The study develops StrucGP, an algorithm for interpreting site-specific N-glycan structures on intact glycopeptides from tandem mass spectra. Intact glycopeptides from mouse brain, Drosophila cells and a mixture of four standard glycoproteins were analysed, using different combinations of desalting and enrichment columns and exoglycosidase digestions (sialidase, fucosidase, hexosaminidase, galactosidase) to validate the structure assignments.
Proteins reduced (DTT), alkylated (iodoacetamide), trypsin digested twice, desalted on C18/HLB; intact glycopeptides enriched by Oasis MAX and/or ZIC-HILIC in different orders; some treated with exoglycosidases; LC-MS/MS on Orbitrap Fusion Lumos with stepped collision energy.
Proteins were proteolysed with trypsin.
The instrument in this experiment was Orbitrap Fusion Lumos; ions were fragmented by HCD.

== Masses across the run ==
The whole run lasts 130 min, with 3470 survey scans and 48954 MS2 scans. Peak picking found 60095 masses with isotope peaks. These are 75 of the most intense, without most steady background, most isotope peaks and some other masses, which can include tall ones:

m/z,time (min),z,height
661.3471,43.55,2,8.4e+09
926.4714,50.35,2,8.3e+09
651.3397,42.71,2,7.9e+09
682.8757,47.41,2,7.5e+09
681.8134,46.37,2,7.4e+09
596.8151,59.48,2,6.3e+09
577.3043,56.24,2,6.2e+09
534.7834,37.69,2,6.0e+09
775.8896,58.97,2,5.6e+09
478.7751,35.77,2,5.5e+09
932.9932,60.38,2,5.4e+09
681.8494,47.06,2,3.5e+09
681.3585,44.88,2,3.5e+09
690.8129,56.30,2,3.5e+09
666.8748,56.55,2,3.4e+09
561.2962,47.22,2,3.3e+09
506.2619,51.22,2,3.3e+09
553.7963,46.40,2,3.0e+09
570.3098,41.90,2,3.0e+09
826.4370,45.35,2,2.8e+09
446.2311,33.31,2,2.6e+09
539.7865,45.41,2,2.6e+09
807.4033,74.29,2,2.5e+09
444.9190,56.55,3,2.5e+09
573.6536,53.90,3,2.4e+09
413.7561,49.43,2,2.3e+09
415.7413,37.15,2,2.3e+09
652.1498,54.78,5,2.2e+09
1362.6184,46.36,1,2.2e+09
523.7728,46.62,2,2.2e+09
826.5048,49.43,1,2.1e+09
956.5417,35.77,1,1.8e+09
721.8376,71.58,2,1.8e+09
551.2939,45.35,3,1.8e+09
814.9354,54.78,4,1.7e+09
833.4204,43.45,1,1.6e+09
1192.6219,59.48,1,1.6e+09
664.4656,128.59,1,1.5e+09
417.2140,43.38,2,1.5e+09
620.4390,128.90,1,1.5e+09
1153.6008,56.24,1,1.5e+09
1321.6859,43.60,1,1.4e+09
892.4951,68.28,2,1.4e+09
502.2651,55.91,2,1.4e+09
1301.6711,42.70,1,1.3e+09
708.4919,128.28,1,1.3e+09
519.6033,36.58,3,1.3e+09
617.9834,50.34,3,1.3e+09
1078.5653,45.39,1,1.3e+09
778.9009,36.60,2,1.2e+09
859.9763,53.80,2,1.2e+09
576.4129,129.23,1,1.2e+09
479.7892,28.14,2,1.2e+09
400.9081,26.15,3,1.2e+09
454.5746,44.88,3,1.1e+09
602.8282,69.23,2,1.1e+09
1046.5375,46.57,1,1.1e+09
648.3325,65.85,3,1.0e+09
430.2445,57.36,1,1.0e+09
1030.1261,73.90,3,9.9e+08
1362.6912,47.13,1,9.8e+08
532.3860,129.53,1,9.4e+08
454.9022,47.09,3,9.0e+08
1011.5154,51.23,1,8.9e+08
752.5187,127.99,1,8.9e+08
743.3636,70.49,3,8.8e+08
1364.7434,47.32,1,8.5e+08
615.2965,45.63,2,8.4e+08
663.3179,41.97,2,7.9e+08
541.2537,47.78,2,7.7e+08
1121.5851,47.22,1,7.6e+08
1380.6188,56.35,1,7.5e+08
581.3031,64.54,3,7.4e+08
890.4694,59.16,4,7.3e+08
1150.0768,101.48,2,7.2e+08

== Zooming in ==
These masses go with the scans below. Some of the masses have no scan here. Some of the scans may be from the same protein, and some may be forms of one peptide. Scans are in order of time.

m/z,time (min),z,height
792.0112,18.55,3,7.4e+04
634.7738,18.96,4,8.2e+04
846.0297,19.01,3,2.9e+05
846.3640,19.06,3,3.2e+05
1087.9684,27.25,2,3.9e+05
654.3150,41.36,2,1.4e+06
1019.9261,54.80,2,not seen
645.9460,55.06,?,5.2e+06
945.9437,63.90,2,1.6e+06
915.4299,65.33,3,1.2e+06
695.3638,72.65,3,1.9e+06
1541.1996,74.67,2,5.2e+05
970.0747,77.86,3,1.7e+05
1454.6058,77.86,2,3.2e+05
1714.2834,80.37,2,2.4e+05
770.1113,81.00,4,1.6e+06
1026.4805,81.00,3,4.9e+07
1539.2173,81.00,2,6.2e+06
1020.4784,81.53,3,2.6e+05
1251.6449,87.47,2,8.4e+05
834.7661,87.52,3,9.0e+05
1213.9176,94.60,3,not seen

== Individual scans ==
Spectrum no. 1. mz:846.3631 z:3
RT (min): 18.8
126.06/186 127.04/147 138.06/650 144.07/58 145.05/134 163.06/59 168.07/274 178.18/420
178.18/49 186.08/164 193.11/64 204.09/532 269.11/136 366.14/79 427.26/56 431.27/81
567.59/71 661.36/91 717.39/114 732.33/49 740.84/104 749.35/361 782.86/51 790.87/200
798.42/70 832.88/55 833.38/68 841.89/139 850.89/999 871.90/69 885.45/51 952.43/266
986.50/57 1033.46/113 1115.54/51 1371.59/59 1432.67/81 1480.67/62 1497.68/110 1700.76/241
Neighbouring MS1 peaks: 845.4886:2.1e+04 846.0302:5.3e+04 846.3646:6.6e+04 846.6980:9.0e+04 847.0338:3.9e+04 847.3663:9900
Explained peaks: 138.06 -> oxonium HexNAc fragment, 144.07 -> oxonium HexNAc fragment, 168.07 -> oxonium HexNAc-2H2O, 186.08 -> oxonium HexNAc-H2O, 204.09 -> oxonium HexNAc, 269.11 -> b2, 366.14 -> oxonium HexHexNAc, 567.59 -> Y1 3+, 661.36 -> y6, 749.35 -> Y0 2+, 798.42 -> y7, 850.89 -> Y1 2+, 885.45 -> y8, 952.43 -> Y2 2+, 986.50 -> y9, 1033.46 -> Y3 2+, 1115.54 -> y10, 1497.68 -> Y0, 1700.76 -> Y1
First choice: HMNETSHTQGSLR plus an N-glycan near 1038 Da; its composition is open, taking the precursor as the M+1 isotope peak
Probability correct: 90%
Protein: BDNF/NT-3 growth factors receptor (Ntrk2, P15209)

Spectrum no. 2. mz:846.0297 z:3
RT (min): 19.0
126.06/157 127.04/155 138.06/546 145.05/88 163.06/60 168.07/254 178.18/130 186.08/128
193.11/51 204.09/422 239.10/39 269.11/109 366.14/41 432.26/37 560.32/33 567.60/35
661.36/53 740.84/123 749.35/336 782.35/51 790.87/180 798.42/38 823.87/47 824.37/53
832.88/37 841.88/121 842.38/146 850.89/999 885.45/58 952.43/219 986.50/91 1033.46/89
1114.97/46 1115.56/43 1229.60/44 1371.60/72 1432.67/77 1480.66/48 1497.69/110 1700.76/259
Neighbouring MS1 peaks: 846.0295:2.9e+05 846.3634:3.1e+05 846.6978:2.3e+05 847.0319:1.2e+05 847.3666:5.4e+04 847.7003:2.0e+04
Explained peaks: 138.06 -> oxonium HexNAc fragment, 168.07 -> oxonium HexNAc-2H2O, 186.08 -> oxonium HexNAc-H2O, 204.09 -> oxonium HexNAc, 269.11 -> b2, 366.14 -> oxonium HexHexNAc, 432.26 -> y4, 560.32 -> y5, 567.60 -> Y1 3+, 661.36 -> y6, 749.35 -> Y0 2+, 798.42 -> y7, 850.89 -> Y1 2+, 885.45 -> y8, 952.43 -> Y2 2+, 986.50 -> y9, 1033.46 -> Y3 2+, 1115.56 -> y10, 1229.60 -> y11, 1497.69 -> Y0, 1700.76 -> Y1
First choice: HMN[Glycan:HexNAc2Hex3Fuc1]ETSHTQGSLR
Probability correct: 90%
Protein: BDNF/NT-3 growth factors receptor (Ntrk2, P15209)

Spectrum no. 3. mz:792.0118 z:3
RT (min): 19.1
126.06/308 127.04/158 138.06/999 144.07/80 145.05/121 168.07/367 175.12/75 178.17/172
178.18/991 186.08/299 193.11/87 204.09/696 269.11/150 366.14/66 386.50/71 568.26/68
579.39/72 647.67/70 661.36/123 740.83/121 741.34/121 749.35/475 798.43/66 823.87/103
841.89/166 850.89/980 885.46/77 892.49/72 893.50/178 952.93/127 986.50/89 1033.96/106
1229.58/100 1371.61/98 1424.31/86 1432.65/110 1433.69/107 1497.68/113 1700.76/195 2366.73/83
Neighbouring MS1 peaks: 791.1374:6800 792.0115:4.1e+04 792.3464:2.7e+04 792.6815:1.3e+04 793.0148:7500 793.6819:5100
Explained peaks: 138.06 -> oxonium HexNAc fragment, 144.07 -> oxonium HexNAc fragment, 168.07 -> oxonium HexNAc-2H2O, 175.12 -> y1, 186.08 -> oxonium HexNAc-H2O, 204.09 -> oxonium HexNAc, 269.11 -> b2, 366.14 -> oxonium HexHexNAc, 661.36 -> y6, 749.35 -> Y0 2+, 798.43 -> y7, 850.89 -> Y1 2+, 885.46 -> y8, 986.50 -> y9, 1229.58 -> y11, 1497.68 -> Y0, 1700.76 -> Y1
First choice: HMNETSHTQGSLR plus an N-glycan near 876 Da; its composition is open
Probability correct: 90%
Protein: BDNF/NT-3 growth factors receptor (Ntrk2, P15209)

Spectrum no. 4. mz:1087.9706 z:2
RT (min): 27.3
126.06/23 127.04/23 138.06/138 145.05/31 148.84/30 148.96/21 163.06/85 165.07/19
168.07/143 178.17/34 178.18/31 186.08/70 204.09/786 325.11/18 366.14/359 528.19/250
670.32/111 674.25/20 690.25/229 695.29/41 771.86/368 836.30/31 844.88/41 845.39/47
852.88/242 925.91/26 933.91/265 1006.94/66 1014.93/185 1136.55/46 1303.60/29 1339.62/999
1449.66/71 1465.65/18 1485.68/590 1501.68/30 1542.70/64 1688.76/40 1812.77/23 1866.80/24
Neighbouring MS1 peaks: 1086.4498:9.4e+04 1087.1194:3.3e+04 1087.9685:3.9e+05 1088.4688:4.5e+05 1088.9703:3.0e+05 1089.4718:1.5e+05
Explained peaks: -
First choice: unassigned

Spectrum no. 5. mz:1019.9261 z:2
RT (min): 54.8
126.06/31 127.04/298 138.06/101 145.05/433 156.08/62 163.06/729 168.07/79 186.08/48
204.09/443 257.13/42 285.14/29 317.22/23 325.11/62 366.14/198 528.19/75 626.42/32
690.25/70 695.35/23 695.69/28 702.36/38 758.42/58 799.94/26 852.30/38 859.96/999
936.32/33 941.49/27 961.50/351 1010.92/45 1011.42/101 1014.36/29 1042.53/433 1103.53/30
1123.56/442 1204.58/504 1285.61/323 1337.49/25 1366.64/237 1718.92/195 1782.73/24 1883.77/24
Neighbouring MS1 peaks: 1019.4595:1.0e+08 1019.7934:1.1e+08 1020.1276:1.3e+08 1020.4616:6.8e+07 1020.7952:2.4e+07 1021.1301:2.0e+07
Explained peaks: 156.08 -> y1, 257.13 -> y2, 702.36 -> y6, 936.32 -> b7, 1010.92 -> parent-H2O 2+, 1011.42 -> parent-NH3 2+, 1103.53 -> y9, 1337.49 -> b10, 1782.73 -> b14, 1883.77 -> b15
First choice: KEC[Carbamidomethyl]ENC[Carbamidomethyl]DC[Carbamidomethyl]LQGFQLTH
Probability correct: 80%
Protein: Tubulin beta-3 chain (Tubb3, Q9ERD7) (or a close relative), if the peptide is right

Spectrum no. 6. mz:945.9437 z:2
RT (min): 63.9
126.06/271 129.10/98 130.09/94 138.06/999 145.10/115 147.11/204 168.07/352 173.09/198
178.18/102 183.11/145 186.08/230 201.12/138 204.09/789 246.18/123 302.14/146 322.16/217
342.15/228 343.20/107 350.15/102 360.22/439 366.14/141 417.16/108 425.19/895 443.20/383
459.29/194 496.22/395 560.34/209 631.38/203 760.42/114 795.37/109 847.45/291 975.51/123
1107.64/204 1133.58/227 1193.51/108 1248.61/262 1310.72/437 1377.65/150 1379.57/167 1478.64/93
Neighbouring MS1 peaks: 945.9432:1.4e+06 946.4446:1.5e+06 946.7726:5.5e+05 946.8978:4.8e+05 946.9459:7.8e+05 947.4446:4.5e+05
Explained peaks: 129.10 -> y1-H2O, 130.09 -> y1-NH3, 145.10 -> internal-TA-CO, 147.11 -> y1, 173.09 -> internal-TA, 183.11 -> internal-VT-H2O, 201.12 -> internal-VT, 246.18 -> y2, 302.14 -> internal-TAE, 342.15 -> b3, 343.20 -> y3-NH3, 360.22 -> y3, 417.16 -> internal-TAED, 425.19 -> b4-H2O, 443.20 -> b4, 459.29 -> y4, 496.22 -> b5-H2O, 560.34 -> y5, 631.38 -> y6, 760.42 -> y7, 847.45 -> y8, 975.51 -> y9, 1133.58 -> y11, 1248.61 -> y12, 1377.65 -> y13
First choice: C[Pyro-carbamidomethyl]VVTAEDGTQSEATVNVK
Probability correct: 70%
Protein: Neural cell adhesion molecule 1 (Ncam1, P13595), if the peptide is right

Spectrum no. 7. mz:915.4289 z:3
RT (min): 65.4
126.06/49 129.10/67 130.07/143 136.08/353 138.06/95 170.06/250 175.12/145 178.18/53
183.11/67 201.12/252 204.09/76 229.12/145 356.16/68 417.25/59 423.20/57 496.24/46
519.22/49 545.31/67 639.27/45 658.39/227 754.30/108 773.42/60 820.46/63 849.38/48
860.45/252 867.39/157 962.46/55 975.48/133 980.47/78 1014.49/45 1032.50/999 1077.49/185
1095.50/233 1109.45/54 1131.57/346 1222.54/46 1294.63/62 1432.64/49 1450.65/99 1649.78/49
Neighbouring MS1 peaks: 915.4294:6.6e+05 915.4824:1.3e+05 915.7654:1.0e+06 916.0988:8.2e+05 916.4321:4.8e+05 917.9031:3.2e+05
Explained peaks: 136.08 -> Imm-Y, 175.12 -> y1, 201.12 -> a2, 229.12 -> b2, 356.16 -> internal-PSGN, 417.25 -> y3, 423.20 -> internal-HGID, 519.22 -> internal-PSGNY, 545.31 -> y4, 658.39 -> y5, 773.42 -> y6, 849.38 -> b8-H2O, 860.45 -> y7, 867.39 -> b8, 962.46 -> b9-H2O, 975.48 -> y8, 980.47 -> b9, 1014.49 -> y9-H2O, 1032.50 -> y9, 1077.49 -> b10-H2O, 1095.50 -> b10, 1131.57 -> y10, 1294.63 -> y11, 1432.64 -> b14-H2O, 1450.65 -> b14, 1649.78 -> y15
First choice: EVISDEHGIDPSGNYVGDSDLQLER
Probability correct: 99%
Protein: Tubulin beta-3 chain (Tubb3, Q9ERD7) (or a close relative)

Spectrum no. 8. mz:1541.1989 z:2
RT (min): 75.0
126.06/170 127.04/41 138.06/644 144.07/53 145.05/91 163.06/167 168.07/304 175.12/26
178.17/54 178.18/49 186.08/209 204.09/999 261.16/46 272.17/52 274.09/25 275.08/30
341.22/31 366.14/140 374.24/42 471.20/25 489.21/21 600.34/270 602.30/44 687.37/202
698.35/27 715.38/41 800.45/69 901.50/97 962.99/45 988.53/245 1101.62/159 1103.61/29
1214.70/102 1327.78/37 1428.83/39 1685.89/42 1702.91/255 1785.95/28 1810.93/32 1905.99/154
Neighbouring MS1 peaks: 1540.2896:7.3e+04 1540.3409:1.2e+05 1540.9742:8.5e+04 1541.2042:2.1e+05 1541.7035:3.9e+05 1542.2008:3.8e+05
Explained peaks: 138.06 -> oxonium HexNAc fragment, 144.07 -> oxonium HexNAc fragment, 168.07 -> oxonium HexNAc-2H2O, 186.08 -> oxonium HexNAc-H2O, 204.09 -> oxonium HexNAc, 261.16 -> y3, 275.08 -> b2, 366.14 -> oxonium HexHexNAc, 374.24 -> y4, 471.20 -> b4-H2O, 489.21 -> b4, 600.34 -> y6, 602.30 -> b5, 687.37 -> y7, 698.35 -> b6-NH3, 715.38 -> b6, 800.45 -> y8, 901.50 -> y9, 988.53 -> y10, 1101.62 -> y11, 1214.70 -> y12, 1327.78 -> y13, 1428.83 -> y14, 1702.91 -> Y0, 1905.99 -> Y1
First choice: N[Glycan:HexNAc2Hex6]C[Carbamidomethyl]TLLLSTLSPELGGK
Probability correct: 90%
Protein: Myelin-associated glycoprotein (Mag, P20917)

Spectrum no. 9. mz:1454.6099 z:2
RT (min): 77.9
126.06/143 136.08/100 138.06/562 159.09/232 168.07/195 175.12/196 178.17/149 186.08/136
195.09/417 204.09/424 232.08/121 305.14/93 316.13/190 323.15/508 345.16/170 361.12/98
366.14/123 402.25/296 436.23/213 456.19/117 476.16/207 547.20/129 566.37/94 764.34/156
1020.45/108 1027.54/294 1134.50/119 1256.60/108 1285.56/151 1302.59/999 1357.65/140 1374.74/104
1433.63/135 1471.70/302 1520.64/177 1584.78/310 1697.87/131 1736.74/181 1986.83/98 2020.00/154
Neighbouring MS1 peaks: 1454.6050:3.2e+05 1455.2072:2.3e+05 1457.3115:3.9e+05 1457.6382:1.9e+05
Explained peaks: 136.08 -> Imm-Y, 159.09 -> Imm-W, 175.12 -> y1, 232.08 -> internal-C[Carbamidomethyl]A, 316.13 -> b2, 345.16 -> internal-C[Carbamidomethyl]AI, 361.12 -> internal-EC[Carbamidomethyl]A, 402.25 -> y3, 476.16 -> b3, 547.20 -> b4, 764.34 -> y6, 1020.45 -> y8, 1134.50 -> y9, 1285.56 -> y11-NH3, 1302.59 -> y11, 1433.63 -> y12, 1736.74 -> y15, 1986.83 -> y17
First choice: WEC[Carbamidomethyl]AIFDSYSESMPANQQSC[Carbamidomethyl]DLNR
Probability correct: 99%
Protein: RalBP1-associated Eps domain-containing protein 2 (Reps2, Q80XA6)

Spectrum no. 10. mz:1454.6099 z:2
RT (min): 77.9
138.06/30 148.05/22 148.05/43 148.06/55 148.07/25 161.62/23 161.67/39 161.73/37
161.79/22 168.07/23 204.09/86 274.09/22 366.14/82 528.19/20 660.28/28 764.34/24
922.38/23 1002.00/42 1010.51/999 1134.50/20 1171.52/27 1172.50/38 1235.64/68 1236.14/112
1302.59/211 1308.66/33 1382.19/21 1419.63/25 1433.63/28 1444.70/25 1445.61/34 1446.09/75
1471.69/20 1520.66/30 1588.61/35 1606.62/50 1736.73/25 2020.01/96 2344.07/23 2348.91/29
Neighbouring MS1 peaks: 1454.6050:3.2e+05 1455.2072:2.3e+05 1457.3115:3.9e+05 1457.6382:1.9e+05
The same precursor as scan 9 and at about the same time. Shared peaks include that scan's y6, y9, y11, y12 and y15.
Explained peaks: 660.28 -> b5, 764.34 -> y6, 922.38 -> b7, 1134.50 -> y9, 1172.50 -> y20-H2O 2+, 1302.59 -> y11, 1433.63 -> y12, 1445.61 -> parent-H2O 2+, 1446.09 -> parent-NH3 2+, 1520.66 -> y13, 1588.61 -> b13-H2O, 1606.62 -> b13, 1736.73 -> y15
First choice: WEC[Carbamidomethyl]AIFDSYSESMPANQQSC[Carbamidomethyl]DLNR
Probability correct: 90%
Protein: RalBP1-associated Eps domain-containing protein 2 (Reps2, Q80XA6)

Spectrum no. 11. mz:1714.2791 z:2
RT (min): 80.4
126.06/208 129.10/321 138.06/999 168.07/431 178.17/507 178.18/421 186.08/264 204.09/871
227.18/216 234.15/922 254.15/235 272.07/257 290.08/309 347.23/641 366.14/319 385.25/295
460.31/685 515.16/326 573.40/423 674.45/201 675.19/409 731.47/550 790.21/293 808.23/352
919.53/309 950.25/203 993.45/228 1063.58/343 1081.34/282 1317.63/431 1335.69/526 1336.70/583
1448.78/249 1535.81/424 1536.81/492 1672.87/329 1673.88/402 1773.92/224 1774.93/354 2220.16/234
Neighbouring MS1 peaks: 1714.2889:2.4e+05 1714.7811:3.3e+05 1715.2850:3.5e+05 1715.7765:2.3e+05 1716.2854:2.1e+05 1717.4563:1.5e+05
Explained peaks: 129.10 -> y1-H2O, 227.18 -> internal-LL, 234.15 -> y2, 272.07 -> b2-H2O, 290.08 -> b2, 347.23 -> y3, 385.25 -> internal-GTLL, 460.31 -> y4, 515.16 -> b4-H2O, 573.40 -> y5, 674.45 -> y6, 675.19 -> b5-H2O, 731.47 -> y7, 790.21 -> b6-H2O, 808.23 -> b6, 919.53 -> y9, 950.25 -> b7-H2O, 1063.58 -> y11, 1081.34 -> b8, 1335.69 -> y15, 1336.70 -> y15 13C, 1448.78 -> y16, 1535.81 -> y17, 1536.81 -> y17 13C, 1672.87 -> y18, 1673.88 -> y18 13C, 1773.92 -> y19, 1774.93 -> y19 13C
First choice: EC[Carbamidomethyl]ENC[Carbamidomethyl]DC[Carbamidomethyl]LQGFQLTHSLGGGTGSGMGTLLISK
Probability correct: 99%
Protein: Tubulin beta-3 chain (Tubb3, Q9ERD7) (or a close relative)

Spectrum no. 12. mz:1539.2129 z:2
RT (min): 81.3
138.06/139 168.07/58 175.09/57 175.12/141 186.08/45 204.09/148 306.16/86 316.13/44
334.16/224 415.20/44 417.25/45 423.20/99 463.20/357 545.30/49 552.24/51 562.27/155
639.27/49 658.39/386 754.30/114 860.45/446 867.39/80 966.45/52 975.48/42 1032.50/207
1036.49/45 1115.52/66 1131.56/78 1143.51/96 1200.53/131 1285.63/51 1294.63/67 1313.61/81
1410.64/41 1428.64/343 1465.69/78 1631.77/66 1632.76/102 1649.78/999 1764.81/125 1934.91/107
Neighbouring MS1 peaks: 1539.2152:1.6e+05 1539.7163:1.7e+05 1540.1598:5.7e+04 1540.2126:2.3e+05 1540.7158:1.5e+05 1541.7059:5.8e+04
Against scan 7, this peptide measures about 333.15 Da heavier. Recurring here: scan 7's y4, y5, y7, y8, y9, y10, y11 and y15. Shifted by that mass: scan 7's b2 to 562.27 (b4 here), b8 to 1200.53 (b10 here), b9 to 1313.61 (b11 here), b10 to 1428.64 (b12 here).
Explained peaks: 175.12 -> y1, 306.16 -> a2, 316.13 -> internal-WE, 334.16 -> b2, 415.20 -> internal-WEV, 417.25 -> y3, 423.20 -> internal-HGID, 463.20 -> b3, 545.30 -> y4, 562.27 -> b4, 658.39 -> y5, 860.45 -> y7, 975.48 -> y8, 1032.50 -> y9, 1036.49 -> y19 2+, 1115.52 -> a9, 1131.56 -> y10, 1143.51 -> b9, 1200.53 -> b10, 1285.63 -> a11, 1294.63 -> y11, 1313.61 -> b11, 1410.64 -> b12-H2O, 1428.64 -> b12, 1465.69 -> y13, 1631.77 -> y15-H2O, 1632.76 -> y15-NH3, 1649.78 -> y15, 1764.81 -> y16, 1934.91 -> y18
First choice: FWEVISDEHGIDPSGNYVGDSDLQLER
Probability correct: 99%
Protein: Tubulin beta-3 chain (Tubb3, Q9ERD7) (or a close relative)

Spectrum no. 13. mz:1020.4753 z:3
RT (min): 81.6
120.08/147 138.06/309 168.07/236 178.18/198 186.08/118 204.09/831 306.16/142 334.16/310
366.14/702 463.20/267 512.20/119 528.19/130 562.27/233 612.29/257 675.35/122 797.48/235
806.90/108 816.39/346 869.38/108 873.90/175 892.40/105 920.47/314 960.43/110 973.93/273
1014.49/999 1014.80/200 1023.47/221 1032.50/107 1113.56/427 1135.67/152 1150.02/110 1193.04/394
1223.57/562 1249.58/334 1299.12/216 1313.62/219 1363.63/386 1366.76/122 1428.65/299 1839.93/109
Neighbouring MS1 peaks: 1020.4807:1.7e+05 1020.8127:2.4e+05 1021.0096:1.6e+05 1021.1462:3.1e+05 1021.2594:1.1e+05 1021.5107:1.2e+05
Explained peaks: 120.08 -> Imm-F, 306.16 -> a2, 334.16 -> b2, 463.20 -> b3, 562.27 -> b4, 675.35 -> b5, 816.39 -> y15 2+, 873.90 -> y16 2+, 892.40 -> b16 2+, 973.93 -> b17 2+, 1014.49 -> y9, 1014.80 -> parent-NH3 3+, 1023.47 -> b18 2+, 1113.56 -> y10, 1193.04 -> y22 2+, 1249.58 -> y23 2+, 1299.12 -> y24 2+, 1313.62 -> b11, 1363.63 -> y25 2+, 1428.65 -> b12
First choice: FWEVISDEHGIDPSGNYVGD[Dehydrated]SDLQLER
Probability correct: 15%
Not ruled out: FWEVISDEHGIDPSGNYVGDSD[Dehydrated]LQLER (15%)
Protein: Tubulin beta-3 chain (Tubb3, Q9ERD7) (or a close relative), if the peptide is right

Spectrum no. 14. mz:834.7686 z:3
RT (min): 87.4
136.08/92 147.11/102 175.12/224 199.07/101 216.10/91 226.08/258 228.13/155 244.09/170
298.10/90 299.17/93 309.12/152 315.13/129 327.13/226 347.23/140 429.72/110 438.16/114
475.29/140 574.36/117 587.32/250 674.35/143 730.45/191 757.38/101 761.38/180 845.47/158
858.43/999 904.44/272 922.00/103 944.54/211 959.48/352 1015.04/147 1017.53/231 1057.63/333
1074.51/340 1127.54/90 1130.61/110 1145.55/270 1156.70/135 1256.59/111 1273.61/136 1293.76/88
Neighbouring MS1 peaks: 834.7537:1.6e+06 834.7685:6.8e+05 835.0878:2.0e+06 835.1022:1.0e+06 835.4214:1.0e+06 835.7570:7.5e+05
Explained peaks: 175.12 -> y1, 228.13 -> internal-VQ, 299.17 -> b3, 315.13 -> internal-GQE, 429.72 -> y8 2+, 587.32 -> y5, 674.35 -> y6, 757.38 -> b7, 761.38 -> y7, 858.43 -> y8, 904.44 -> b8, 959.48 -> y9, 1017.53 -> b9, 1074.51 -> y10, 1127.54 -> y11-H2O, 1130.61 -> b10, 1145.55 -> y11, 1256.59 -> y12-NH3, 1273.61 -> y12
First choice: IGQESLEFILVQADTPSSPSIDR
Probability correct: 99%
Protein: Neural cell adhesion molecule 1 (Ncam1, P13595)

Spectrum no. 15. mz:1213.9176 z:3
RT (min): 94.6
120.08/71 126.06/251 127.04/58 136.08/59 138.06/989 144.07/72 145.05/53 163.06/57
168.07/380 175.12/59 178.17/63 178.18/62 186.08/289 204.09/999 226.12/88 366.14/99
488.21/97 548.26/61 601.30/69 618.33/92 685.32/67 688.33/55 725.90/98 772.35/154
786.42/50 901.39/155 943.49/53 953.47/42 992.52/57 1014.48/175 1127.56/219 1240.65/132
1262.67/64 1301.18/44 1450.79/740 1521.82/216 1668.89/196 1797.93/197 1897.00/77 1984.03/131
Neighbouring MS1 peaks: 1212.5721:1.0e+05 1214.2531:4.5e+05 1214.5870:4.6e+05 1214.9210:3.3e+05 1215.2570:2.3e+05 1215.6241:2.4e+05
Explained peaks: -
First choice: not identified

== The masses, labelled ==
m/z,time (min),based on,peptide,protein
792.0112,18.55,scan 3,"HMNETSHTQGSLR with an N-glycan of about 876 Da, composition not settled",Ntrk2
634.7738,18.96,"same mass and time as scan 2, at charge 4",HMN[Glycan:HexNAc2Hex3Fuc1]ETSHTQGSLR,Ntrk2
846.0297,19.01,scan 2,HMN[Glycan:HexNAc2Hex3Fuc1]ETSHTQGSLR,Ntrk2
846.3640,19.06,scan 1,"HMNETSHTQGSLR, glycosylated (about 1038 Da of glycan, composition uncertain), taking the precursor as the M+1 isotope peak",Ntrk2
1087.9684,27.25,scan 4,not assigned,-
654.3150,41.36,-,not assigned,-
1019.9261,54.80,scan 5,KEC[Carbamidomethyl]ENC[Carbamidomethyl]DC[Carbamidomethyl]LQGFQLTH (uncertain),"Tubb3 (or a close relative), if the peptide is right"
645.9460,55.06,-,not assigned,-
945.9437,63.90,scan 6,C[Pyro-carbamidomethyl]VVTAEDGTQSEATVNVK (uncertain),"Ncam1, if the peptide is right"
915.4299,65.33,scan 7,EVISDEHGIDPSGNYVGDSDLQLER,Tubb3 (or a close relative)
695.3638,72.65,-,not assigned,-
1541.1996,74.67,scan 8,N[Glycan:HexNAc2Hex6]C[Carbamidomethyl]TLLLSTLSPELGGK,Mag
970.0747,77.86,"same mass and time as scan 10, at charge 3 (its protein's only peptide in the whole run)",WEC[Carbamidomethyl]AIFDSYSESMPANQQSC[Carbamidomethyl]DLNR,Reps2 (rests on one peptide)
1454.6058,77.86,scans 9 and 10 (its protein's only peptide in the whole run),WEC[Carbamidomethyl]AIFDSYSESMPANQQSC[Carbamidomethyl]DLNR,Reps2 (rests on one peptide)
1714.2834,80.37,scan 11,EC[Carbamidomethyl]ENC[Carbamidomethyl]DC[Carbamidomethyl]LQGFQLTHSLGGGTGSGMGTLLISK,Tubb3 (or a close relative)
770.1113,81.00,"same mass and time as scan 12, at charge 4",FWEVISDEHGIDPSGNYVGDSDLQLER,Tubb3 (or a close relative)
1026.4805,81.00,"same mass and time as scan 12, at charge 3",FWEVISDEHGIDPSGNYVGDSDLQLER,Tubb3 (or a close relative)
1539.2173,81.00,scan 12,FWEVISDEHGIDPSGNYVGDSDLQLER,Tubb3 (or a close relative)
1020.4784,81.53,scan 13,FWEVISDEHGIDPSGNYVGD[Dehydrated]SDLQLER (only a guess),"Tubb3 (or a close relative), if the peptide is right"
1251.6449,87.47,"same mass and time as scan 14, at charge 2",IGQESLEFILVQADTPSSPSIDR,Ncam1
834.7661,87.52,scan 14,IGQESLEFILVQADTPSSPSIDR,Ncam1
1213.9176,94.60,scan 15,not assigned,-

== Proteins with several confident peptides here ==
- Scans 7, 11 and 12: 3 peptides of Tubulin beta-3 chain (Tubb3, Q9ERD7). These scans cover residues 20-46 and 123-154 of its 450 residues. Each could also come from a close relative. Scans 5 and 13 may belong here too.